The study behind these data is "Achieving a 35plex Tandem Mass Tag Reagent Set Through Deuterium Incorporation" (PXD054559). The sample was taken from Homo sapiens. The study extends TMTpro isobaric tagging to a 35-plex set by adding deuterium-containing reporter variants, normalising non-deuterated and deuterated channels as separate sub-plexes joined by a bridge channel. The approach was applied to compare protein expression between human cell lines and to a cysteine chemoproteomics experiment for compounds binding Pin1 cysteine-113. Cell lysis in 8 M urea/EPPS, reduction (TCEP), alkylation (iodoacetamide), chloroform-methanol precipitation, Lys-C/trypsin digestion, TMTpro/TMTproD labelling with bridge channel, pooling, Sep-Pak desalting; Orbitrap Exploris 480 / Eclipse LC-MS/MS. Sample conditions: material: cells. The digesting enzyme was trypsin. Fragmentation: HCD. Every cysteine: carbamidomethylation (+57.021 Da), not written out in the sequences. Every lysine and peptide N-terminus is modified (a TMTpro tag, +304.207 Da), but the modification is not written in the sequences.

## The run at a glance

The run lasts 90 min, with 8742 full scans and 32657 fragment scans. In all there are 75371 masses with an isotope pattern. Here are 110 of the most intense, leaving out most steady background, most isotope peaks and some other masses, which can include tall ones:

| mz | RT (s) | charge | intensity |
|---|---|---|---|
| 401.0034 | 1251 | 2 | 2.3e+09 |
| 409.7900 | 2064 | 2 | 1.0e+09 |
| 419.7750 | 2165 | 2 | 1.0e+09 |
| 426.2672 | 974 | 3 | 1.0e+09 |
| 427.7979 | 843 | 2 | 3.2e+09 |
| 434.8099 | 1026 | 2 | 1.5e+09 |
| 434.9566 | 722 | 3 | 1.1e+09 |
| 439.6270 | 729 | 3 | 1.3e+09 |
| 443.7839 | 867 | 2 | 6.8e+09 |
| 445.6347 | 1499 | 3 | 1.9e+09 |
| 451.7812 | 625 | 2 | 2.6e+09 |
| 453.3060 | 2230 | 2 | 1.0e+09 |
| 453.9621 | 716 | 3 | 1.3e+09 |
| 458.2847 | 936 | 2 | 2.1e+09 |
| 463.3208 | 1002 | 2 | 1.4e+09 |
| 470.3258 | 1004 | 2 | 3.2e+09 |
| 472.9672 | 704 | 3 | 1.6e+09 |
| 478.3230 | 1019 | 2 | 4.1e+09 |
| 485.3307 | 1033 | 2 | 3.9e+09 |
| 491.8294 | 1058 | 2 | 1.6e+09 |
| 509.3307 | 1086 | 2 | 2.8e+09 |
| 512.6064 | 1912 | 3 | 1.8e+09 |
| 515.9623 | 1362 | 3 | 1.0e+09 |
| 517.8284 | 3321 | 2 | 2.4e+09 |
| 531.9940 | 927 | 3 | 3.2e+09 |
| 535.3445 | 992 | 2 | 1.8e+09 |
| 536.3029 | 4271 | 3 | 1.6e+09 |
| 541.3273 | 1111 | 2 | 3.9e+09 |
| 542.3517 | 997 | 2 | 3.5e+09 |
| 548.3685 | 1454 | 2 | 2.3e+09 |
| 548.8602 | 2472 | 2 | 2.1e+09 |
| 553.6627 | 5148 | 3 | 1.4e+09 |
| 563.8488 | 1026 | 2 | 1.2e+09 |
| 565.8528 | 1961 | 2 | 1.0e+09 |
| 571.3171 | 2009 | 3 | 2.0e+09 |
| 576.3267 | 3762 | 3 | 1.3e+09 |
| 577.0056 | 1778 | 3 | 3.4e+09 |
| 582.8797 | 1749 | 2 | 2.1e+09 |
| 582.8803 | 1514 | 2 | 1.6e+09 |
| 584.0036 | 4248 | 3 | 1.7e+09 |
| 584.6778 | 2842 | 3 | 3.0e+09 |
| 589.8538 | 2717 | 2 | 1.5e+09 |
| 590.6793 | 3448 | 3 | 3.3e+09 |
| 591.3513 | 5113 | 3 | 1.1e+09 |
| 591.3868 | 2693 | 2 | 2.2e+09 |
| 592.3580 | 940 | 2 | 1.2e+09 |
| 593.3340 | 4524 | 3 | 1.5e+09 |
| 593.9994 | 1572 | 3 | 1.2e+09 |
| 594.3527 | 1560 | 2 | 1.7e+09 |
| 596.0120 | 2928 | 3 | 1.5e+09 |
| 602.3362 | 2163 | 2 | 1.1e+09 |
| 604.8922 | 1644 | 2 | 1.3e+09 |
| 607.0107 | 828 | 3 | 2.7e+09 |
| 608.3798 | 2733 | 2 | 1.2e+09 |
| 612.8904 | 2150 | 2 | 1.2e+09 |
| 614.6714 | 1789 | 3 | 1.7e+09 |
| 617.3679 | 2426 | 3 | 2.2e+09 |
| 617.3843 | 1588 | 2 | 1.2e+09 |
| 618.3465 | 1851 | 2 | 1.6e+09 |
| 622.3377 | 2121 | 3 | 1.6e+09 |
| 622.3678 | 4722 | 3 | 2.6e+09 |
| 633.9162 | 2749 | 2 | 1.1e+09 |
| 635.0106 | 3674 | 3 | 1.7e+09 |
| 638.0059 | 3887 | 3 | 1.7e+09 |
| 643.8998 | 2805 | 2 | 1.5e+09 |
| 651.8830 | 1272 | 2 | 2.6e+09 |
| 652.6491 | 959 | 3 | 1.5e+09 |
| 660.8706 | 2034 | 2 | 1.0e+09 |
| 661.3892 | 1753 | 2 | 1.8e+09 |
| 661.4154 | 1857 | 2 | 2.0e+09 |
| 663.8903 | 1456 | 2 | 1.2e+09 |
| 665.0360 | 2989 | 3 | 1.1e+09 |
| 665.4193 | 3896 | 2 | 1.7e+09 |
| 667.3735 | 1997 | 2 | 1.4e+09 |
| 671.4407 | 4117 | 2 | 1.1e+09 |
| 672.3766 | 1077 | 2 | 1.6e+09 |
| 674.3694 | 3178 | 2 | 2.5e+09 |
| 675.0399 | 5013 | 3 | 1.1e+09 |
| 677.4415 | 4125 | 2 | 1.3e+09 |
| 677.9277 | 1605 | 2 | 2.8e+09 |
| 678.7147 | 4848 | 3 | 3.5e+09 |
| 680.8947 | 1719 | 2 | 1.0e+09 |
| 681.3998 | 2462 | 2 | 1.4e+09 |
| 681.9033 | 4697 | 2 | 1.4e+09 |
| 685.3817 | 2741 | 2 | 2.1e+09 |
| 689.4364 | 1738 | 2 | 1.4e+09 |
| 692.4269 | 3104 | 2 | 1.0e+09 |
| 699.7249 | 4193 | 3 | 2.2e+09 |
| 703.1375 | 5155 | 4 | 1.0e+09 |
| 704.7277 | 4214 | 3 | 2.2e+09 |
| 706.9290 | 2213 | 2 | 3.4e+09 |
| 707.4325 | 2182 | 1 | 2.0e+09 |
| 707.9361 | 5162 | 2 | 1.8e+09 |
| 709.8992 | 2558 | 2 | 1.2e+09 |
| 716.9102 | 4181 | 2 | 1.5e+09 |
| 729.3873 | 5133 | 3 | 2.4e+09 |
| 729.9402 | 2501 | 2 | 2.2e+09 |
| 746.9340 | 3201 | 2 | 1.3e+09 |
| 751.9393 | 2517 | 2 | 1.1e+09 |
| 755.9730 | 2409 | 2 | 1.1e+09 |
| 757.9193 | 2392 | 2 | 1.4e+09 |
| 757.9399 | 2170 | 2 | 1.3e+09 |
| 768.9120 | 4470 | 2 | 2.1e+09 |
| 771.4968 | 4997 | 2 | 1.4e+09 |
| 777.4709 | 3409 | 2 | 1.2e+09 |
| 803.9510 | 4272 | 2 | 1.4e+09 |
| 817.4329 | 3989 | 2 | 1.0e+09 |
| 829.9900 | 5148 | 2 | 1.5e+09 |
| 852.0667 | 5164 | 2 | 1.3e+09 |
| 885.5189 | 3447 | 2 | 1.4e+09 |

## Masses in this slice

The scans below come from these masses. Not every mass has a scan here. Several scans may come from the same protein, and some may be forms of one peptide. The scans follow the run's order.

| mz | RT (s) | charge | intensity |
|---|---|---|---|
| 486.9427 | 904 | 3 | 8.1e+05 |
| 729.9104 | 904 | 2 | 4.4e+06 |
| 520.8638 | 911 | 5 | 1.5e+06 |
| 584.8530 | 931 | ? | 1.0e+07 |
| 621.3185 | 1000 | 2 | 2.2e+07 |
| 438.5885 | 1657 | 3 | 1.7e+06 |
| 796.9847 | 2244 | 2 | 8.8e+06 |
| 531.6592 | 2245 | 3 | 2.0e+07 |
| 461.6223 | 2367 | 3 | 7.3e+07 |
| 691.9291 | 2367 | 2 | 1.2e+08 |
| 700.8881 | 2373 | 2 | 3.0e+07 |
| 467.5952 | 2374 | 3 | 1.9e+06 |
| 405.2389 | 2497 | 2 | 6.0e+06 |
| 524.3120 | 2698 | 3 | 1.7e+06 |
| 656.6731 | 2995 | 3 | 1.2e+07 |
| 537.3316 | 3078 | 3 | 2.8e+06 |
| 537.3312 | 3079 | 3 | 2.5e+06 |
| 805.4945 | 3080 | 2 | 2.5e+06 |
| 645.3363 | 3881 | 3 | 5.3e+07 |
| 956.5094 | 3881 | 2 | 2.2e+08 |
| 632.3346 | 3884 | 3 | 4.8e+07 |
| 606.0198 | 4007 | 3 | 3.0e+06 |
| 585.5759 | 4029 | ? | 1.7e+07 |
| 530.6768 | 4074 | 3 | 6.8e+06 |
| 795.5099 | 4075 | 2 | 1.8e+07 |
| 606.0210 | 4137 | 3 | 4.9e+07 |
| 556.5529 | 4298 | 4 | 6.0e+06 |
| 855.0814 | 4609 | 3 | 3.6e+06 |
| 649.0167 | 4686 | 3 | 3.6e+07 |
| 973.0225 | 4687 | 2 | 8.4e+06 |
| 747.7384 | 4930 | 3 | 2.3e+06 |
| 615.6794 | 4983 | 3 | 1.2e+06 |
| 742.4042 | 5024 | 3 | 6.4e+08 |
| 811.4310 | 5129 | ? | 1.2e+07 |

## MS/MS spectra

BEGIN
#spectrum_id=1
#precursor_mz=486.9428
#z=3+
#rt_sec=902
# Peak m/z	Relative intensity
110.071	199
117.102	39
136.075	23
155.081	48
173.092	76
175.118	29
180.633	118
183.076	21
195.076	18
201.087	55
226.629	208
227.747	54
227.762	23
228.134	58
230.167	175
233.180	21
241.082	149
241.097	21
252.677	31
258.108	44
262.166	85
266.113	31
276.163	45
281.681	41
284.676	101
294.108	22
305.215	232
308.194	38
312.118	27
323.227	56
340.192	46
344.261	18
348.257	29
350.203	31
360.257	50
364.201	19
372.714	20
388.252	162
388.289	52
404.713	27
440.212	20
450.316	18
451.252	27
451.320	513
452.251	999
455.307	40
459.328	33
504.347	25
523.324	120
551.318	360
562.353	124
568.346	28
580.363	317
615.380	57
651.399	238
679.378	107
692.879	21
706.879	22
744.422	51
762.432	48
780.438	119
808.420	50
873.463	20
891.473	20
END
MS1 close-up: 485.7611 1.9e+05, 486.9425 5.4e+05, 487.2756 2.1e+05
Ions assigned: 451.320 [y1], 580.363 [y2], 651.399 [y3], 780.438 [y4], 452.251 [b1], 551.318 [b2], 679.378 [b3], 808.420 [b4], 562.353 [y2-H2O], 281.681 [y2-H2O(2+)], 762.432 [y4-H2O], 891.473 [y5-NH3], 615.380 [b3-CH4SO], 744.422 [b4-CH4SO], 523.324 [a2], 173.092 [int EA-CO], 183.076 [int EA-H2O], 201.087 [int EA], 228.134 [int VQ], 258.108 [int QE], 305.215 [whole tag]
Ranked matches:
1) M(+15.99)VQEAEK (0.99)
Protein: Heat shock cognate 71 kDa protein (HSPA8, P11142) (or a close relative)

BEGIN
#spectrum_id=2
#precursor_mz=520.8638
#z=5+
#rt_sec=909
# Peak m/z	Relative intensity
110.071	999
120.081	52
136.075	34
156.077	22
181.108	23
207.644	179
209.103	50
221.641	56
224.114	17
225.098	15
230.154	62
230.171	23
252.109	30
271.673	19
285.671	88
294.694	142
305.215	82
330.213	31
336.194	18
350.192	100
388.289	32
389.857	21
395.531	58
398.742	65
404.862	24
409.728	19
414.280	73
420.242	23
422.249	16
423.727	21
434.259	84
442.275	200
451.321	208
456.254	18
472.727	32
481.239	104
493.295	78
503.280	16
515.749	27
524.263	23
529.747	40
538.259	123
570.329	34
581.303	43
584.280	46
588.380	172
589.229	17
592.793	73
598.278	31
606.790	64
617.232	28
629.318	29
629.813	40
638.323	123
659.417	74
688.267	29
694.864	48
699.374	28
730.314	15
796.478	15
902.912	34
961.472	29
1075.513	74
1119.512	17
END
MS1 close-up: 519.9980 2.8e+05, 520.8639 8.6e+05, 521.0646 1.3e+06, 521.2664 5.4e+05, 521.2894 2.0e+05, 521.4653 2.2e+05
Ions assigned: 451.321 [y1], 588.380 [y2], 294.694 [y2(2+)], 659.417 [y3], 330.213 [y3(2+)], 796.478 [y4], 398.742 [y4(2+)], 456.254 [y5(2+)], 581.303 [y7(2+)], 638.323 [y8(2+)], 694.864 [y9(2+)], 442.275 [b1], 221.641 [b1(2+)], 570.329 [b2], 285.671 [b2(2+)], 699.374 [b3], 350.192 [b3(2+)], 423.727 [b4(2+)], 961.472 [b5], 481.239 [b5(2+)], 1075.513 [b6], 538.259 [b6(2+)], 606.790 [b7(2+)], 404.862 [b7(3+)], 902.912 [b12(2+)], 629.318 [y8-H2O(2+)], 629.813 [y8-NH3(2+)], 472.727 [b5-NH3(2+)], 529.747 [b6-NH3(2+)], 598.278 [b7-NH3(2+)], 414.280 [a1], 181.108 [int HA-CO], 209.103 [int HA], 224.114 [int NH-CO], 252.109 [int NH], 110.071 [immonium H], 120.081 [immonium F], 136.075 [immonium Y], 305.215 [whole tag]
Ranked matches:
1) HQEFDNHINSYDHAHK (0.99)
Protein: G patch domain-containing protein 8 (GPATCH8, Q9UKJ3) (or a close relative)

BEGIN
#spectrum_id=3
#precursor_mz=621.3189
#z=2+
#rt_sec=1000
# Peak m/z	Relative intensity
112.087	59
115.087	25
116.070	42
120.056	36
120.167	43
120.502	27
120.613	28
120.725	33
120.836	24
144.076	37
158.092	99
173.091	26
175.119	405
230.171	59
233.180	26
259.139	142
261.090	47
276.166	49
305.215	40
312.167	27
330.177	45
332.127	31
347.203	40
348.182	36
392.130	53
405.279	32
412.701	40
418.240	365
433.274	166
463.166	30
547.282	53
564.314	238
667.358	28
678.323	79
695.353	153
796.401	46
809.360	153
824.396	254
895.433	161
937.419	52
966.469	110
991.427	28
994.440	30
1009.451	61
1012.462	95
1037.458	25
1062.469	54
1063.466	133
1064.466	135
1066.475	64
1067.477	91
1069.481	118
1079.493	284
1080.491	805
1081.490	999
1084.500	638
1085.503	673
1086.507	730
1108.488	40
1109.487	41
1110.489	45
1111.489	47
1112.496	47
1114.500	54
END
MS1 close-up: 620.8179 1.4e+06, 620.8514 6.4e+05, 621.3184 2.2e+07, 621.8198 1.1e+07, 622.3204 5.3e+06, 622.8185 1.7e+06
Ions assigned: 175.119 [y1], 276.166 [y2], 347.203 [y3], 418.240 [y4], 547.282 [y5], 678.323 [y6], 809.360 [y7], 433.274 [b1], 564.314 [b2], 695.353 [b3], 824.396 [b4], 895.433 [b5], 966.469 [b6], 158.092 [y1-NH3], 259.139 [y2-NH3], 330.177 [y3-NH3], 405.279 [a1], 667.358 [a3], 796.401 [a4], 332.127 [int MEA], 392.130 [int MME], 463.166 [int MMEA], 112.087 [immonium R-NH3], 305.215 [whole tag]
Ranked matches:
1) QMMEAATR (0.99)
Protein: U4/U6 small nuclear ribonucleoprotein Prp3 (PRPF3, O43395)

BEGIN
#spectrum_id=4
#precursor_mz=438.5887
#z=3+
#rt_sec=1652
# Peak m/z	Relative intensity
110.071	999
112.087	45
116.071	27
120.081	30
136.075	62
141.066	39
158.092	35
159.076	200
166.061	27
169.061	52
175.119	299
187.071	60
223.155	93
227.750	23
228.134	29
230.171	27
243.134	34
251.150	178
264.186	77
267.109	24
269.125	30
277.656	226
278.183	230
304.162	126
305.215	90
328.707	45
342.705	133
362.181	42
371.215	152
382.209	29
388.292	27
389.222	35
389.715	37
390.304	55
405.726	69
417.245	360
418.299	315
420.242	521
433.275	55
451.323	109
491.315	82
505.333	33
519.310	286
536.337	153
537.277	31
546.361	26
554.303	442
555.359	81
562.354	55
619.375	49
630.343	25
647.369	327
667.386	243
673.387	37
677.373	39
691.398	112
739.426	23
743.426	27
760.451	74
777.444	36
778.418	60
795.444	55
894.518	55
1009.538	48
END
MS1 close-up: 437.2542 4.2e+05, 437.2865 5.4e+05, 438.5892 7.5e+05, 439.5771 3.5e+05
Ions assigned: 175.119 [y1], 304.162 [y2], 417.245 [y3], 554.303 [y4], 277.656 [y4(2+)], 667.386 [y5], 795.444 [y6], 894.518 [y7], 420.242 [b1], 519.310 [b2], 647.369 [b3], 760.451 [b4], 158.092 [y1-NH3], 537.277 [y4-NH3], 778.418 [y6-NH3], 389.222 [y6-H2O(2+)], 389.715 [y6-NH3(2+)], 630.343 [b3-NH3], 743.426 [b4-NH3], 491.315 [a2], 619.375 [a3], 223.155 [int LH-CO], 228.134 [int VQ], 243.134 [int LE], 251.150 [int LH], 110.071 [immonium H], 112.087 [immonium R-NH3], 305.215 [whole tag]
Ranked matches:
1) DVQLHLER (0.99)
Protein: Transcription initiation factor TFIID subunit 12 (TAF12, Q16514)

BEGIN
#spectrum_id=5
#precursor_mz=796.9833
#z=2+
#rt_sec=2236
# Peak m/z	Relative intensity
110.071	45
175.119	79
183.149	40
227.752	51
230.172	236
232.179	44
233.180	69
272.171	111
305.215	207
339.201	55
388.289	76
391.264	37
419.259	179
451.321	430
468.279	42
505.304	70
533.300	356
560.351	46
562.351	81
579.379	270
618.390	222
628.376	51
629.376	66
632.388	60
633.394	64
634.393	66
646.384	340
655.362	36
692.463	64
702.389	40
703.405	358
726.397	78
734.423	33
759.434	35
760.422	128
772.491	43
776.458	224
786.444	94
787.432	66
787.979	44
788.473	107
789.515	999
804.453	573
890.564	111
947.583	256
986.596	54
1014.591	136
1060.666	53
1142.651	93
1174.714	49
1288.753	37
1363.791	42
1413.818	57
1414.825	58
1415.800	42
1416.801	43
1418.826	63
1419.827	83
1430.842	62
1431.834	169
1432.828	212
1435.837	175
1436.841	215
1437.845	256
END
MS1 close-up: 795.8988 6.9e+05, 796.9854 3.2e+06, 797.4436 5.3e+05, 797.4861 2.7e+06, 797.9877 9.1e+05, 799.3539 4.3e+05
Ions assigned: 451.321 [y1], 579.379 [y2], 692.463 [y3], 789.515 [y4], 890.564 [y5], 947.583 [y6], 1060.666 [y7], 1174.714 [y8], 419.259 [b1], 533.300 [b2], 646.384 [b3], 703.405 [b4], 804.453 [b5], 1014.591 [b7], 1142.651 [b8], 562.351 [y2-NH3], 772.491 [y4-NH3], 628.376 [b3-H2O], 786.444 [b5-H2O], 787.432 [b5-NH3], 391.264 [a1], 505.304 [a2], 618.390 [a3], 776.458 [a5], 986.596 [a7], 787.979 [prec-H2O(2+)], 788.473 [prec-NH3(2+)], 339.201 [int PLQ], 305.215 [whole tag]
Ranked matches:
1) NNLGTPLQK (0.99)
Protein: G patch domain-containing protein 8 (GPATCH8, Q9UKJ3)

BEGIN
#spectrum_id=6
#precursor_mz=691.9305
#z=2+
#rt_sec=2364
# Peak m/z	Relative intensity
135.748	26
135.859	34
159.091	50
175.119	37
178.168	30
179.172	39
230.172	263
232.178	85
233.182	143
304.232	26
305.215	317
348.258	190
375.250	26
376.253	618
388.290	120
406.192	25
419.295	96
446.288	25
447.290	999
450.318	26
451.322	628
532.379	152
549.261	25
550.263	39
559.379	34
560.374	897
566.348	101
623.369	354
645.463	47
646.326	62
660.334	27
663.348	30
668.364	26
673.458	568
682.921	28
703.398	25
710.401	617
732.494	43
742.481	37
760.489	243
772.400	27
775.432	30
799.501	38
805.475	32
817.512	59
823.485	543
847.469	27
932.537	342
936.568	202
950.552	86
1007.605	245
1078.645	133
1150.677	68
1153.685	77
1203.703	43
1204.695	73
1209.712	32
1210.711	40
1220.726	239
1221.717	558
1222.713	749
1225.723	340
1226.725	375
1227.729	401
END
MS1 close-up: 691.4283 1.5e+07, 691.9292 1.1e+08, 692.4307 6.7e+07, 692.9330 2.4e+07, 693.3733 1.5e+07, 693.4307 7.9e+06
Ions assigned: 451.322 [y1], 566.348 [y2], 623.369 [y3], 710.401 [y4], 823.485 [y5], 936.568 [y6], 1007.605 [y7], 376.253 [b1], 447.290 [b2], 560.374 [b3], 673.458 [b4], 760.489 [b5], 817.512 [b6], 932.537 [b7], 805.475 [y5-H2O], 742.481 [b5-H2O], 799.501 [b6-H2O], 348.258 [a1], 419.295 [a2], 532.379 [a3], 645.463 [a4], 732.494 [a5], 682.921 [prec-H2O(2+)], 305.215 [whole tag]
Ranked matches:
1) AAILSGDK (0.99)
Protein: Heat shock cognate 71 kDa protein (HSPA8, P11142)

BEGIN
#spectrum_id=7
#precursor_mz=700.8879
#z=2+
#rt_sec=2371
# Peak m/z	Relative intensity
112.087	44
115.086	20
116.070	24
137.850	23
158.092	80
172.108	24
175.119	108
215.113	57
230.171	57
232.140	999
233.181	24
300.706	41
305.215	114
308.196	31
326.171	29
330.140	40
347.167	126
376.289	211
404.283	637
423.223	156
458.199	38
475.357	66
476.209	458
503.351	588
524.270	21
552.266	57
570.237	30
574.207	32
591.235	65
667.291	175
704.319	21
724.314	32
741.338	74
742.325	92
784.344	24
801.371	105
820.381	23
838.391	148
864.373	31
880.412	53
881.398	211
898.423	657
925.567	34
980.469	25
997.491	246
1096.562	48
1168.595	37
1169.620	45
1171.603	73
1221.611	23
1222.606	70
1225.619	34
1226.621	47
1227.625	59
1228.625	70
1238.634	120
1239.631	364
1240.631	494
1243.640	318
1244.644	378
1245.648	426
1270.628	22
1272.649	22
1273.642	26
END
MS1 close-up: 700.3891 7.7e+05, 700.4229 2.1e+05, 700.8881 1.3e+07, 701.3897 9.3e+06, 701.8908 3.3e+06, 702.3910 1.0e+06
Ions assigned: 175.119 [y1], 232.140 [y2], 347.167 [y3], 476.209 [y4], 591.235 [y5], 704.319 [y6], 801.371 [y7], 898.423 [y8], 997.491 [y9], 404.283 [b1], 503.351 [b2], 925.567 [b6], 158.092 [y1-NH3], 215.113 [y2-NH3], 330.140 [y3-NH3], 458.199 [y4-H2O], 574.207 [y5-NH3], 784.344 [y7-NH3], 880.412 [y8-H2O], 881.398 [y8-NH3], 980.469 [y9-NH3], 376.289 [a1], 475.357 [a2], 308.196 [int PPL], 326.171 [int PLD], 423.223 [int PPLD], 552.266 [int PPLDE], 570.237 [int PLDED], 667.291 [int PPLDED], 112.087 [immonium R-NH3], 305.215 [whole tag]
Ranked matches:
1) VVPPLDEDGR (0.99)
Protein: Cyclin-dependent kinase 2 (CDK2, P24941)

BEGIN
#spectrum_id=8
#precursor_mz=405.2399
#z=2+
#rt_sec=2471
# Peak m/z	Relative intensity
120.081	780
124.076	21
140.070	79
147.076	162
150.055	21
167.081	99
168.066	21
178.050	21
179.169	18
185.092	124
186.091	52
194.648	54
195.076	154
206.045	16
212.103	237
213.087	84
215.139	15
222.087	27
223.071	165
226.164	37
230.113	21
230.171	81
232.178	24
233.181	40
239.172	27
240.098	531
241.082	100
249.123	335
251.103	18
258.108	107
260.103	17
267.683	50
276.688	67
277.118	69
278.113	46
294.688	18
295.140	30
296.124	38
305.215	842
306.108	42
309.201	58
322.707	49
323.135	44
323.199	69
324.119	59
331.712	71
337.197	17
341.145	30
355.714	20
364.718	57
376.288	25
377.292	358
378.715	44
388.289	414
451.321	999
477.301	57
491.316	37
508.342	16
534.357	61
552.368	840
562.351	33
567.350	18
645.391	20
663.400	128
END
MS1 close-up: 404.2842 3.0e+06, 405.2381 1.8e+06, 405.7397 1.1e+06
Ions assigned: no ion series assigned
Ranked matches: unknown

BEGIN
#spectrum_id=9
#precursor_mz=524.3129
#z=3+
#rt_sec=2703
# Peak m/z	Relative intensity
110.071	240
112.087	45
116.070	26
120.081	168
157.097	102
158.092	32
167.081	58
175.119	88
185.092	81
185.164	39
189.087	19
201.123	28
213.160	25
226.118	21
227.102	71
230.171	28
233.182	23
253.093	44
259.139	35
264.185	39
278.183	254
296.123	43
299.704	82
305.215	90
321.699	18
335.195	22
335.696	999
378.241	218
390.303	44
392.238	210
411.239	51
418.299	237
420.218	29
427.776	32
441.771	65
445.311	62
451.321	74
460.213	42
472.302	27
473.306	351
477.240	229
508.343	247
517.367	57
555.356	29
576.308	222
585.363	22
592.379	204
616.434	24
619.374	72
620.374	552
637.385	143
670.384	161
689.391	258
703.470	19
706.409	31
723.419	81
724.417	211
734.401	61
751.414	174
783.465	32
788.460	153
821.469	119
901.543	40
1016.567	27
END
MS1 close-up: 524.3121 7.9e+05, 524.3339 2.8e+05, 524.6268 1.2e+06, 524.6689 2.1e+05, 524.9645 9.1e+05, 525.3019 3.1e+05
Ions assigned: 175.119 [y1], 420.218 [y4], 477.240 [y5], 576.308 [y6], 689.391 [y7], 788.460 [y8], 901.543 [y9], 1016.567 [y10], 418.299 [b1], 555.356 [b2], 278.183 [b2(2+)], 670.384 [b3], 335.696 [b3(2+)], 783.465 [b4], 392.238 [b4(2+)], 441.771 [b5(2+)], 158.092 [y1-NH3], 259.139 [y2-NH3], 460.213 [y5-NH3], 390.303 [a1], 157.097 [int VG], 185.164 [int IV-CO], 189.087 [int ST], 213.160 [int IV], 253.093 [int HD], 110.071 [immonium H], 112.087 [immonium R-NH3], 305.215 [whole tag]
Ranked matches:
1) IHDIVLVGGSTR (0.50)
2) IHDLVLVGGSTR (0.50)
The I/L forms fit the peaks equally well.
Protein: Heat shock cognate 71 kDa protein (HSPA8, P11142) (or a close relative)

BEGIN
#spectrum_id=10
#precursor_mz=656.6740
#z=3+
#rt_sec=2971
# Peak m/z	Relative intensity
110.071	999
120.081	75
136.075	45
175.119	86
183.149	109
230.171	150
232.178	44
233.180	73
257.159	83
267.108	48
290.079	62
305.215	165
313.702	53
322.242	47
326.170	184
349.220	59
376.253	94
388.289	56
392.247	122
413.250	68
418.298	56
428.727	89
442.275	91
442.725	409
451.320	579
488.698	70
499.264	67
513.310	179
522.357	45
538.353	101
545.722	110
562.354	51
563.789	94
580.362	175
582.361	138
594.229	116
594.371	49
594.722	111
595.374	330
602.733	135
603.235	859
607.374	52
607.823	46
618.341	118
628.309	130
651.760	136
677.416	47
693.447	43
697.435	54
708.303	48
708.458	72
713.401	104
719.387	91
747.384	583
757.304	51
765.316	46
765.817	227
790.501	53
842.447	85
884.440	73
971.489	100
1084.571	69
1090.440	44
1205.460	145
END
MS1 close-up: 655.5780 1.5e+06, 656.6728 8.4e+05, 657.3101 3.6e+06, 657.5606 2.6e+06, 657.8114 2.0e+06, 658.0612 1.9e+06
Ions assigned: 451.320 [y1], 582.361 [y2], 713.401 [y3], 842.447 [y4], 971.489 [y5], 1084.571 [y6], 392.247 [b1], 618.341 [b3], 747.384 [b4], 884.440 [b5], 442.725 [b5(2+)], 499.264 [b6(2+)], 563.789 [b7(2+)], 628.309 [b8(2+)], 719.387 [a4], 267.108 [int EH], 110.071 [immonium H], 305.215 [whole tag]
Ranked matches:
1) SPEEHLEEMMK (0.99)
Protein: Tyrosine-protein kinase BAZ1B (BAZ1B, Q9UIG0)

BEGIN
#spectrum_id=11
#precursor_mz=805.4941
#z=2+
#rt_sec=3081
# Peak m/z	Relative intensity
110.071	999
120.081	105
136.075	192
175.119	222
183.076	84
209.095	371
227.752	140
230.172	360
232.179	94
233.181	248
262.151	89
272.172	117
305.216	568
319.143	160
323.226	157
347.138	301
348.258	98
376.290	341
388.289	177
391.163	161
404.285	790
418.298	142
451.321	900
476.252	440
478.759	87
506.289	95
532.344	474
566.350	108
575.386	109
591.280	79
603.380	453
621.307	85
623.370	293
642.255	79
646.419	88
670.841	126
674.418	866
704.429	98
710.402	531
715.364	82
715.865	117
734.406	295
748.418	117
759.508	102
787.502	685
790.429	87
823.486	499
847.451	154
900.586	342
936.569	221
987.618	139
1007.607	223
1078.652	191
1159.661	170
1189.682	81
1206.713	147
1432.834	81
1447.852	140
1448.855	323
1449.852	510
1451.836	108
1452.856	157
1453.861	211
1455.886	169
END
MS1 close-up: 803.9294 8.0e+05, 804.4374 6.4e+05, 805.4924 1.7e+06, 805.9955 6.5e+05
Compared with scan 6, the neutral mass is about 227.13 Da heavier. Shared peaks include scan 6's y1, y2, y3, y4, y5, y6 and y7. Shifted by that mass: that scan's b1 to 603.380 (b3 here), b2 to 674.418 (b4 here), b3 to 787.502 (b5 here), b4 to 900.586 (b6 here), b5 to 987.618 (b7 here).
Ions assigned: 451.321 [y1], 566.350 [y2], 623.370 [y3], 710.402 [y4], 823.486 [y5], 936.569 [y6], 1007.607 [y7], 1078.652 [y8], 1206.713 [y9], 404.285 [b1], 532.344 [b2], 603.380 [b3], 674.418 [b4], 787.502 [b5], 900.586 [b6], 987.618 [b7], 1159.661 [b9], 1189.682 [y9-NH3], 376.290 [a1], 575.386 [a3], 646.419 [a4], 759.508 [a5], 305.216 [whole tag]
Ranked matches:
1) VQAAILSGDK (0.99)
Protein: Heat shock cognate 71 kDa protein (HSPA8, P11142)

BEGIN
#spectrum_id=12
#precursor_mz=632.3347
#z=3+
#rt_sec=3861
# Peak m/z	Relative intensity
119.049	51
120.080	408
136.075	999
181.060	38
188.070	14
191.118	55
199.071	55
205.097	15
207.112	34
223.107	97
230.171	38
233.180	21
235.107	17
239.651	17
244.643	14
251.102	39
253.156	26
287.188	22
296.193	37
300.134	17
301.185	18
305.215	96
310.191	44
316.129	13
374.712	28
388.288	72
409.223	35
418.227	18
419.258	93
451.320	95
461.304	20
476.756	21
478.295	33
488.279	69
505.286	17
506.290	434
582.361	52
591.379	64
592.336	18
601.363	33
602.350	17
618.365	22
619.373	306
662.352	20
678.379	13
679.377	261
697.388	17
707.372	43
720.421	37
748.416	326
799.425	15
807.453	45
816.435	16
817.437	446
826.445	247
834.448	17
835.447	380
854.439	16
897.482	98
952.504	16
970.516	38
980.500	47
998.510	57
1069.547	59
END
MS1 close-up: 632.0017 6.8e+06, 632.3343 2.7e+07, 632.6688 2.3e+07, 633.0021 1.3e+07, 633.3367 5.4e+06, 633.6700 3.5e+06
Ions assigned: 451.320 [y1], 582.361 [y2], 679.377 [y3], 826.445 [y4], 897.482 [y5], 419.258 [b1], 506.290 [b2], 619.373 [b3], 748.416 [b4], 835.447 [b5], 998.510 [b6], 1069.547 [b7], 662.352 [y3-NH3], 488.279 [b2-H2O], 601.363 [b3-H2O], 602.350 [b3-NH3], 817.437 [b5-H2O], 980.500 [b6-H2O], 478.295 [a2], 591.379 [a3], 720.421 [a4], 807.453 [a5], 970.516 [a6], 207.112 [int YA-CO], 223.107 [int SY-CO], 235.107 [int YA], 251.102 [int SY], 316.129 [int AFN(-17.03)], 120.080 [immonium F], 136.075 [immonium Y], 305.215 [whole tag]
Ranked matches:
1) NSLESYAFN(-17.03)MK (0.75)
2) something else (0.25)
Protein: Heat shock cognate 71 kDa protein (HSPA8, P11142), if the peptide is right

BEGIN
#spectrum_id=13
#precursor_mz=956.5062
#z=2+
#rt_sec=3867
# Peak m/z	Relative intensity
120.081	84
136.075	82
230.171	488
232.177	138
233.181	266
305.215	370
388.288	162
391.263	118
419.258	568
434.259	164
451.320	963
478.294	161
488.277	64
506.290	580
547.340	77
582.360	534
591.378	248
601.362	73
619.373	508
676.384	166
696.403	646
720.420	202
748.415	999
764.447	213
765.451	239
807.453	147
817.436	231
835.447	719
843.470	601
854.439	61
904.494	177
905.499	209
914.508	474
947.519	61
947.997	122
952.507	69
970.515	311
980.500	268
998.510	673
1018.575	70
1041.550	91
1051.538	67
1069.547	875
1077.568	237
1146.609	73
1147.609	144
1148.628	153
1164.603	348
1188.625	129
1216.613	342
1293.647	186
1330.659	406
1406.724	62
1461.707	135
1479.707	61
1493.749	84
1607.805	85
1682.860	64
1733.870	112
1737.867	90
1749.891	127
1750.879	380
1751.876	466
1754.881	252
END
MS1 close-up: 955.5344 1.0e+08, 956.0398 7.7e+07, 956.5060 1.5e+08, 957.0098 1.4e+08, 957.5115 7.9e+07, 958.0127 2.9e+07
Ions assigned: 451.320 [y1], 582.360 [y2], 696.403 [y3], 843.470 [y4], 914.508 [y5], 1077.568 [y6], 1164.603 [y7], 1293.647 [y8], 1406.724 [y9], 1493.749 [y10], 419.258 [b1], 506.290 [b2], 619.373 [b3], 748.415 [b4], 835.447 [b5], 998.510 [b6], 1069.547 [b7], 1216.613 [b8], 1330.659 [b9], 1461.707 [b10], 488.277 [b2-H2O], 601.362 [b3-H2O], 817.436 [b5-H2O], 980.500 [b6-H2O], 1051.538 [b7-H2O], 391.263 [a1], 478.294 [a2], 591.378 [a3], 720.420 [a4], 807.453 [a5], 970.515 [a6], 1041.550 [a7], 1188.625 [a8], 947.997 [prec-NH3(2+)], 120.081 [immonium F], 136.075 [immonium Y], 305.215 [whole tag]
Ranked matches:
1) NSLESYAFNMK (0.99)
Protein: Heat shock cognate 71 kDa protein (HSPA8, P11142)

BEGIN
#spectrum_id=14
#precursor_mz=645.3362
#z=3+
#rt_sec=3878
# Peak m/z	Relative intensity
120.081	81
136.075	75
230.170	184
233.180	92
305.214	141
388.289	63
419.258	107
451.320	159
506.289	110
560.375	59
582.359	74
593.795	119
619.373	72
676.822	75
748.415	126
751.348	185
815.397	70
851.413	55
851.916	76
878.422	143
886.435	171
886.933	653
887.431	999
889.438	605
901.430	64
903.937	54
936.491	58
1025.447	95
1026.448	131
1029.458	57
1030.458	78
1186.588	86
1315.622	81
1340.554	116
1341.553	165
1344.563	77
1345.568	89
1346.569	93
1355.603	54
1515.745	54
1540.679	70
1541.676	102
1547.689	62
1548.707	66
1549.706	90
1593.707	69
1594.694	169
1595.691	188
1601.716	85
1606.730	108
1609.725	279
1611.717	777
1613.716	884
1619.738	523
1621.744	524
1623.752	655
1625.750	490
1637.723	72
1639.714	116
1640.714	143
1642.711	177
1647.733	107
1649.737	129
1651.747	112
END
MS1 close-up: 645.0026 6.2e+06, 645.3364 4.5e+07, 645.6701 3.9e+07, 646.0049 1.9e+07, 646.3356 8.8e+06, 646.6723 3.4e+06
Ions assigned: no ion series assigned
Ranked matches: unassigned

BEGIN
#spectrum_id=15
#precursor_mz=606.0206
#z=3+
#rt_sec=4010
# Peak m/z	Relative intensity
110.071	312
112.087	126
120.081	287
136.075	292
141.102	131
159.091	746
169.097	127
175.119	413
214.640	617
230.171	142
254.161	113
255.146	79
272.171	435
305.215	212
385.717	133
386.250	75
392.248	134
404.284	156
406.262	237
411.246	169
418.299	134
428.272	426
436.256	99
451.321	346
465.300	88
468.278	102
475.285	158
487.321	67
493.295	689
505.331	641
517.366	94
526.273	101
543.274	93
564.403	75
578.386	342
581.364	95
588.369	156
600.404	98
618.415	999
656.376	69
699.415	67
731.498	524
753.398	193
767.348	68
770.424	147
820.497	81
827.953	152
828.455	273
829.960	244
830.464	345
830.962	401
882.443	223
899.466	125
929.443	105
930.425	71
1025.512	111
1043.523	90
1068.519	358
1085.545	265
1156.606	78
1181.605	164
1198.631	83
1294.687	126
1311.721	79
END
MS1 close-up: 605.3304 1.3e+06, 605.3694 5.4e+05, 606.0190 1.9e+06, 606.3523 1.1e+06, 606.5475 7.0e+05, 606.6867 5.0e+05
Ions assigned: 175.119 [y1], 272.171 [y2], 428.272 [y3], 214.640 [y3(2+)], 656.376 [y5], 770.424 [y6], 385.717 [y6(2+)], 899.466 [y7], 1085.545 [y8], 543.274 [y8(2+)], 1198.631 [y9], 1311.721 [y10], 406.262 [b1], 505.331 [b2], 618.415 [b3], 731.498 [b4], 254.161 [y2-H2O], 255.146 [y2-NH3], 411.246 [y3-NH3], 526.273 [y4-NH3], 753.398 [y6-NH3], 882.443 [y7-NH3], 1068.519 [y8-NH3], 1181.605 [y9-NH3], 1294.687 [y10-NH3], 487.321 [b2-H2O], 600.404 [b3-H2O], 112.087 [immonium R-NH3], 159.091 [immonium W], 305.215 [whole tag]
Ranked matches:
1) TVLIWENLDRPR (0.99)
Protein: Low-density lipoprotein receptor-related protein 4 (LRP4, O75096)

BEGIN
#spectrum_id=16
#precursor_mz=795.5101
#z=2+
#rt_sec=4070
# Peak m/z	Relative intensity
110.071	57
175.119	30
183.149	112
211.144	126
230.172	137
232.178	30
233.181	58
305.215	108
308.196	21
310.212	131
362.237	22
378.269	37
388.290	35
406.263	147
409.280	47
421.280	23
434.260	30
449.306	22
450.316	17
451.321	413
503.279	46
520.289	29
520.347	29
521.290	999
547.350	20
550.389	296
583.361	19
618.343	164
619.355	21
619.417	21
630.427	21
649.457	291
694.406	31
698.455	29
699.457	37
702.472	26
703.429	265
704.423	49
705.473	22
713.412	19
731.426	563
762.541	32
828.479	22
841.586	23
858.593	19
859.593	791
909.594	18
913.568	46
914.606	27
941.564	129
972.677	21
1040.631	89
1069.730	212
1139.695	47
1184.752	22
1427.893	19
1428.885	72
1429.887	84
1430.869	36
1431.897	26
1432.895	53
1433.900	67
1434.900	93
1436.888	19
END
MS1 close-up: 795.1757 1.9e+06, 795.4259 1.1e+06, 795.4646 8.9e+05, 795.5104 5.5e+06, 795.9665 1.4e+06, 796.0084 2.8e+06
Ions assigned: 451.321 [y1], 550.389 [y2], 649.457 [y3], 762.541 [y4], 859.593 [y5], 972.677 [y6], 1069.730 [y7], 1184.752 [y8], 406.263 [b1], 521.290 [b2], 618.343 [b3], 731.426 [b4], 828.479 [b5], 941.564 [b6], 1040.631 [b7], 1139.695 [b8], 503.279 [b2-H2O], 713.412 [b4-H2O], 378.269 [a1], 703.429 [a4], 913.568 [a6], 183.149 [int PI-CO], 211.144 [int PI], 308.196 [int PIP], 310.212 [int PIV], 409.280 [int PIVV], 421.280 [int PIPI], 520.347 [int PIPIV], 619.417 [int PIPIVV], 305.215 [whole tag]
Ranked matches:
1) TDPIPIVVK (0.99)
Protein: G patch domain-containing protein 8 (GPATCH8, Q9UKJ3)

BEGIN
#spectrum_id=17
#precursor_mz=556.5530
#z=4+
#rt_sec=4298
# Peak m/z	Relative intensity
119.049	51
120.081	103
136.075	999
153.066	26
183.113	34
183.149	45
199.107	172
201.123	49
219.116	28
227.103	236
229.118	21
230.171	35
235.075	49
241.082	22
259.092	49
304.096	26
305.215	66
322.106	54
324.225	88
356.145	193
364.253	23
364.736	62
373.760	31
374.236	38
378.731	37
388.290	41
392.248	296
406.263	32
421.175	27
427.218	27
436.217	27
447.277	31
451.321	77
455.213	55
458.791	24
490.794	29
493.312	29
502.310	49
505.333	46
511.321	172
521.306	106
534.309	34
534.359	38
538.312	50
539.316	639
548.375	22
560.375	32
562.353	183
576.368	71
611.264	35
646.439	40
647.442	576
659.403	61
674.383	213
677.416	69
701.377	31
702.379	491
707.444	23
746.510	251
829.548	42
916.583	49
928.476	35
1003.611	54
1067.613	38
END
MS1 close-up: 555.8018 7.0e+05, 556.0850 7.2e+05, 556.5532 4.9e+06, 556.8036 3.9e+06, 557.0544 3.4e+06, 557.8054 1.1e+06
Ions assigned: 451.321 [y1], 534.359 [y2], 647.442 [y3], 324.225 [y3(2+)], 746.510 [y4], 373.760 [y4(2+)], 447.277 [y5(2+)], 490.794 [y6(2+)], 1067.613 [y7], 534.309 [y7(2+)], 392.248 [b1], 539.316 [b2], 702.379 [b3], 928.476 [b5], 829.548 [y5-CH4SO], 916.583 [y6-CH4SO], 458.791 [y6-CH4SO(2+)], 1003.611 [y7-CH4SO], 502.310 [y7-CH4SO(2+)], 521.306 [b2-H2O], 364.253 [a1], 511.321 [a2], 674.383 [a3], 199.107 [int PE-CO], 201.123 [int EV-CO], 227.103 [int PE], 229.118 [int EV], 235.075 [int SM(+15.99)], 241.082 [int EE-H2O], 259.092 [int EE], 304.096 [int SSM(+15.99)-H2O], 322.106 [int SSM(+15.99)], 356.145 [int PEE], 421.175 [int VSSM(+15.99)], 455.213 [int PEEV], 120.081 [immonium F], 136.075 [immonium Y], 305.215 [whole tag]
Ranked matches:
1) SFYPEEVSSM(+15.99)VLT(-18.01)K (0.90)
Protein: Heat shock cognate 71 kDa protein (HSPA8, P11142)

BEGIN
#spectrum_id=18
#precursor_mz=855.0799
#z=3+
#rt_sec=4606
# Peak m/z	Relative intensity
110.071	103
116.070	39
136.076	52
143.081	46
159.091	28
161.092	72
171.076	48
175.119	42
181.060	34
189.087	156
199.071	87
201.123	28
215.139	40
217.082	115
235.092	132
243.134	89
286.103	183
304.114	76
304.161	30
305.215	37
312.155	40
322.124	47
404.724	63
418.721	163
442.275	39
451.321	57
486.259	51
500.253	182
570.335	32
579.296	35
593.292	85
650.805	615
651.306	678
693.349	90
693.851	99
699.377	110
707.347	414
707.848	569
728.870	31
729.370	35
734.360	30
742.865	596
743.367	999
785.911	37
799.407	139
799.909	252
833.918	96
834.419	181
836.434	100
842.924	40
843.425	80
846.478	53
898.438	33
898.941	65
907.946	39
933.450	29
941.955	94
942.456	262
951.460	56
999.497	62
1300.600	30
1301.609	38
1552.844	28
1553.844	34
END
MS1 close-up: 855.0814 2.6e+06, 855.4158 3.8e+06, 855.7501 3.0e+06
Ions assigned: 235.092 [y2], 322.124 [y3], 442.275 [b1], 570.335 [b3], 699.377 [b4], 836.434 [b5], 418.721 [b5(2+)], 999.497 [b6], 500.253 [b6(2+)], 593.292 [b7(2+)], 1300.600 [b8], 650.805 [b8(2+)], 707.347 [b9(2+)], 742.865 [b10(2+)], 799.407 [b11(2+)], 842.924 [b12(2+)], 217.082 [y2-H2O], 304.114 [y3-H2O], 833.918 [b12-H2O(2+)], 898.438 [b13-H2O(2+)], 941.955 [b14-H2O(2+)], 161.092 [int ST-CO], 171.076 [int ST-H2O], 189.087 [int ST], 201.123 [int LS], 215.139 [int LE-CO], 243.134 [int LE], 110.071 [immonium H], 136.076 [immonium Y], 159.091 [immonium W], 305.215 [whole tag], 651.306 [b8(2+) isotope], 707.848 [b9(2+) isotope], 743.367 [b10(2+) isotope], 799.909 [b11(2+) isotope], 834.419 [b12-H2O(2+) isotope], 843.425 [b12(2+) isotope], 898.941 [b13-H2O(2+) isotope], 1301.609 [b8 isotope]
Ranked matches:
1) HGAEHYWDLALSESVLESTD (0.99)
Protein: U4/U6 small nuclear ribonucleoprotein Prp3 (PRPF3, O43395)

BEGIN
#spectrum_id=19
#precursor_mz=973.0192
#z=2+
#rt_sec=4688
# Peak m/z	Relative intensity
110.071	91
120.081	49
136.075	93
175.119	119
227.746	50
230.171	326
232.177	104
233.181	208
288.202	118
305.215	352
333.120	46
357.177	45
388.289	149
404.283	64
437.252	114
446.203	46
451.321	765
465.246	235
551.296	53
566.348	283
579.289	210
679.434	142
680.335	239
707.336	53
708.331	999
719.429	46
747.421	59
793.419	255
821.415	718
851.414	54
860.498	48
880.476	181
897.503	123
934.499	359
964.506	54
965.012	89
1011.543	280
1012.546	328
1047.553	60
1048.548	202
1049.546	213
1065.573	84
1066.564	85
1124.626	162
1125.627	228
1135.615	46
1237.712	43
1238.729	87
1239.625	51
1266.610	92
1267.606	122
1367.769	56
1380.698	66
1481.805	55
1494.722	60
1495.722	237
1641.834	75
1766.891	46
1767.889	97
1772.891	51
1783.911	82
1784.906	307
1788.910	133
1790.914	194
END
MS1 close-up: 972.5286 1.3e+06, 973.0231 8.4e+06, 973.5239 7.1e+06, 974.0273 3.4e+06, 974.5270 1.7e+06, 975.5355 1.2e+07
Ions assigned: 451.321 [y1], 566.348 [y2], 679.434 [y3], 897.503 [y4], 1011.543 [y5], 1124.626 [y6], 1237.712 [y7], 465.246 [b1], 579.289 [b2], 708.331 [b3], 821.415 [b4], 934.499 [b5], 1048.548 [b6], 1266.610 [b7], 1494.722 [b9], 880.476 [y4-NH3], 437.252 [a1], 551.296 [a2], 680.335 [a3], 793.419 [a4], 964.506 [prec-NH3(2+)], 333.120 [int NW(+31.99)], 357.177 [int NEI], 446.203 [int INW(+31.99)], 305.215 [whole tag], 965.012 [prec-NH3(2+) isotope], 1012.546 [y5 isotope], 1049.546 [b6 isotope], 1267.606 [b7 isotope]
Ranked matches:
1) CNEIINW(+31.99)LDK (0.90)
Protein: Heat shock cognate 71 kDa protein (HSPA8, P11142)

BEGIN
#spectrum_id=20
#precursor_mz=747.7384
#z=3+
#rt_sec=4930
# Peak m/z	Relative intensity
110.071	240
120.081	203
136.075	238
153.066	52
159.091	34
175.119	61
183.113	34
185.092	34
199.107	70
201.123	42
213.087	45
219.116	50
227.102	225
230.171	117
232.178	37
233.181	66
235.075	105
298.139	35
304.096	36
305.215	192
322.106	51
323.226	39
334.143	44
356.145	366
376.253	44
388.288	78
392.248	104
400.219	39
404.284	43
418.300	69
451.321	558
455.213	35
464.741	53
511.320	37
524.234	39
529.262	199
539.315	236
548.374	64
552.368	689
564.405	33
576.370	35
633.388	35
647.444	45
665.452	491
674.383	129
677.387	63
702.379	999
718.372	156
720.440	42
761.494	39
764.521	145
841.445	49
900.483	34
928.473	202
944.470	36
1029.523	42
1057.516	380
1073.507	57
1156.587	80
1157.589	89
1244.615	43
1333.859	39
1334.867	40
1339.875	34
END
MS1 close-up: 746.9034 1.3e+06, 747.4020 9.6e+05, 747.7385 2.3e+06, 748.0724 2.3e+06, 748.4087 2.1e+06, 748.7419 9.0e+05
Against scan 17, the neutral mass is about 18.01 Da heavier. The peaks in common include that scan's b1, b2, b3, b5 and y1. Shifted by that mass: that scan's y2 to 552.368, y3 to 665.452, y4 to 764.521.
Ions assigned: 451.321 [y1], 552.368 [y2], 665.452 [y3], 764.521 [y4], 392.248 [b1], 539.315 [b2], 702.379 [b3], 928.473 [b5], 1057.516 [b6], 1156.587 [b7], 647.444 [y3-H2O], 511.320 [a2], 674.383 [a3], 900.483 [a5], 1029.523 [a6], 199.107 [int PE-CO], 227.102 [int PE], 235.075 [int SM(+15.99)], 304.096 [int SSM(+15.99)-H2O], 322.106 [int SSM(+15.99)], 334.143 [int SM(+15.99)V], 356.145 [int PEE], 455.213 [int PEEV], 120.081 [immonium F], 136.075 [immonium Y], 305.215 [whole tag], 1157.589 [b7 isotope]
Ranked matches:
1) SFYPEEVSSM(+15.99)VLTK (0.99)
Protein: Heat shock cognate 71 kDa protein (HSPA8, P11142)

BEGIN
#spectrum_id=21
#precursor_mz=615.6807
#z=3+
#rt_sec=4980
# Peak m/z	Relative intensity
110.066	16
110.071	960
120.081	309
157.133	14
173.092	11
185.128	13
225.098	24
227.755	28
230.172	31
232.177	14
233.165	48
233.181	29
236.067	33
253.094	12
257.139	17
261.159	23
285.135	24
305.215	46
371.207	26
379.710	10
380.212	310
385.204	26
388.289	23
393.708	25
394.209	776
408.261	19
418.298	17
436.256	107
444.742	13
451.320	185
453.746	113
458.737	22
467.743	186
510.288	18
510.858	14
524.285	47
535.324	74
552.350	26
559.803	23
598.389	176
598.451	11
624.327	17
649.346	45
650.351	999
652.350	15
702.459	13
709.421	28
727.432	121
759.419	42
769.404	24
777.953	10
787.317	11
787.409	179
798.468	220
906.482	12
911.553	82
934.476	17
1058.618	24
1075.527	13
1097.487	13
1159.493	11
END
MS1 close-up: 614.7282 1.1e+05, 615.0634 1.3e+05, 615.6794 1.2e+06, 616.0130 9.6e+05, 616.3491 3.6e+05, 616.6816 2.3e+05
Ions assigned: 451.320 [y1], 598.389 [y2], 727.432 [y3], 798.468 [y4], 911.553 [y5], 1058.618 [y6], 436.256 [b1], 535.324 [b2], 650.351 [b3], 787.409 [b4], 394.209 [b4(2+)], 934.476 [b5], 467.743 [b5(2+)], 524.285 [b6(2+)], 559.803 [b7(2+)], 624.327 [b8(2+)], 709.421 [y3-H2O], 769.404 [b4-H2O], 385.204 [b4-H2O(2+)], 458.737 [b5-H2O(2+)], 408.261 [a1], 759.419 [a4], 906.482 [a5], 157.133 [int IA-CO], 185.128 [int IA], 225.098 [int N(+0.98)H-CO], 233.165 [int FI-CO], 253.094 [int N(+0.98)H], 257.139 [int HF-CO], 261.159 [int FI], 285.135 [int HF], 110.071 [immonium H], 120.081 [immonium F], 305.215 [whole tag]
Ranked matches:
1) MVN(+0.98)HFIAEFK (0.99)
Protein: Heat shock cognate 71 kDa protein (HSPA8, P11142)

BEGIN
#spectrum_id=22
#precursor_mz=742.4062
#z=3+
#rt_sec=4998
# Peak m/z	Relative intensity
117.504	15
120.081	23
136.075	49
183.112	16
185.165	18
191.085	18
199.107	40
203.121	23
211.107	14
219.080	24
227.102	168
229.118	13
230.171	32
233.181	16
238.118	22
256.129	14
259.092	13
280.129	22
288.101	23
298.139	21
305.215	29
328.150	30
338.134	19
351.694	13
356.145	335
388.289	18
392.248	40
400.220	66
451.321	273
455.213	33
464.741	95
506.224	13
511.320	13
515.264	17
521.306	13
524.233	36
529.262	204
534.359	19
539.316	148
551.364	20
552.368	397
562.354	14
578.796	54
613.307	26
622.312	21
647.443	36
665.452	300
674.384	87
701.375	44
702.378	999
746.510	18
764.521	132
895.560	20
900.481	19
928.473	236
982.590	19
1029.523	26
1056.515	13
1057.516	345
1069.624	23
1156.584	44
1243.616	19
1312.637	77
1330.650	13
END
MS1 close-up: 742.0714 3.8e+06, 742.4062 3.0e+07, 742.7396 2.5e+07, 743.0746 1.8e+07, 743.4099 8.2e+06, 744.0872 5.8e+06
Compared with scan 20, this peptide measures about 16.00 Da lighter. Shared peaks include scan 20's b3, b5, b6, b7, y1, y2, y3 and y4.
Ions assigned: 451.321 [y1], 552.368 [y2], 665.452 [y3], 764.521 [y4], 895.560 [y5], 982.590 [y6], 1069.624 [y7], 392.248 [b1], 539.316 [b2], 702.378 [b3], 928.473 [b5], 1057.516 [b6], 1156.584 [b7], 1243.616 [b8], 1330.650 [b9], 534.359 [y2-H2O], 647.443 [y3-H2O], 746.510 [y4-H2O], 521.306 [b2-H2O], 1312.637 [b9-H2O], 511.320 [a2], 674.384 [a3], 900.481 [a5], 1029.523 [a6], 191.085 [int SM-CO], 199.107 [int PE-CO], 211.107 [int EV-H2O], 219.080 [int SM], 227.102 [int PE], 229.118 [int EV], 259.092 [int EE], 338.134 [int PEE-H2O], 356.145 [int PEE], 455.213 [int PEEV], 120.081 [immonium F], 136.075 [immonium Y], 305.215 [whole tag]
Ranked matches:
1) SFYPEEVSSMVLTK (0.99)
Protein: Heat shock cognate 71 kDa protein (HSPA8, P11142)

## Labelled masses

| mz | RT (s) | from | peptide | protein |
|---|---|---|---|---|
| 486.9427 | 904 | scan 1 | M(+15.99)VQEAEK | HSPA8 (or a close relative) |
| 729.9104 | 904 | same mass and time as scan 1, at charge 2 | M(+15.99)VQEAEK | HSPA8 (or a close relative) |
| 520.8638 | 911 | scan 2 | HQEFDNHINSYDHAHK | GPATCH8 (or a close relative) |
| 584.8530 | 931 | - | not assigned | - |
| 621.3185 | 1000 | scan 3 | QMMEAATR | PRPF3 |
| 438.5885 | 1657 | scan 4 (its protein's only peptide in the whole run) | DVQLHLER | TAF12 (rests on one peptide) |
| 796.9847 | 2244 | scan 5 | NNLGTPLQK | GPATCH8 |
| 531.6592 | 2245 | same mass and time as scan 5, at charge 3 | NNLGTPLQK | GPATCH8 |
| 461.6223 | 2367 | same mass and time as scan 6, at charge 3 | AAILSGDK | HSPA8 |
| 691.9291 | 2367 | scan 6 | AAILSGDK | HSPA8 |
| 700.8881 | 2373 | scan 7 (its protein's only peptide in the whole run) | VVPPLDEDGR | CDK2 (rests on one peptide) |
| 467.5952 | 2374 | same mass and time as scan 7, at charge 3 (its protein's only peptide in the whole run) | VVPPLDEDGR | CDK2 (rests on one peptide) |
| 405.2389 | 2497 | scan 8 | not assigned | - |
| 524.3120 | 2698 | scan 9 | IHDIVLVGGSTR (I or L uncertain) | HSPA8 (or a close relative) |
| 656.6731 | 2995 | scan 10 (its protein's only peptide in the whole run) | SPEEHLEEMMK | BAZ1B (rests on one peptide) |
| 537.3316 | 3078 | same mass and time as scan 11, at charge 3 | VQAAILSGDK | HSPA8 |
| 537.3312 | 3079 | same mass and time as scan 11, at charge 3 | VQAAILSGDK | HSPA8 |
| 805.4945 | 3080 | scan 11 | VQAAILSGDK | HSPA8 |
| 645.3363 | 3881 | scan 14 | not assigned | - |
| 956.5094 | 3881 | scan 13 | NSLESYAFNMK | HSPA8 |
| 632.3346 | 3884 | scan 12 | NSLESYAFN(-17.03)MK (uncertain) | HSPA8, if the peptide is right |
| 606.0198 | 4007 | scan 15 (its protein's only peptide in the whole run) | TVLIWENLDRPR | LRP4 (rests on one peptide) |
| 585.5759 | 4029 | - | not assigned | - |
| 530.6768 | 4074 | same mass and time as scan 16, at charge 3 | TDPIPIVVK | GPATCH8 |
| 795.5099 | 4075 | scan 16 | TDPIPIVVK | GPATCH8 |
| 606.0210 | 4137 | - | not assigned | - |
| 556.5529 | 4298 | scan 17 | SFYPEEVSSM(+15.99)VLT(-18.01)K | HSPA8 |
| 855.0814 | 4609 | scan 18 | HGAEHYWDLALSESVLESTD | PRPF3 |
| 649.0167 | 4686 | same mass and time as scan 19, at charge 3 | CNEIINW(+31.99)LDK | HSPA8 |
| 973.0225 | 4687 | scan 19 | CNEIINW(+31.99)LDK | HSPA8 |
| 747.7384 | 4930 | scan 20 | SFYPEEVSSM(+15.99)VLTK | HSPA8 |
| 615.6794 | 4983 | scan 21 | MVN(+0.98)HFIAEFK | HSPA8 |
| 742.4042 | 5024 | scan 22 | SFYPEEVSSMVLTK | HSPA8 |
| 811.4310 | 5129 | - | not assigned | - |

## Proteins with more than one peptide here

- Scans 1, 6, 9, 11, 13, 17, 19, 20, 21 and 22: 8 peptides of Heat shock cognate 71 kDa protein (HSPA8, P11142). These scans cover residues 113-126, 237-246, 331-342, 375-384, 518-524, 540-550 and 574-583 of its 646 residues. 2 of the peptides could also come from a close relative. Scan 12 may belong here too.
- Scans 2, 5 and 16: 3 peptides of G patch domain-containing protein 8 (GPATCH8, Q9UKJ3). These scans cover residues 67-75, 148-163 and 289-297 of its 1502 residues. 1 of the peptides could also come from a close relative.
- Scans 3 and 18: 2 peptides of U4/U6 small nuclear ribonucleoprotein Prp3 (PRPF3, O43395). These scans cover residues 144-151 and 664-683 of its 683 residues.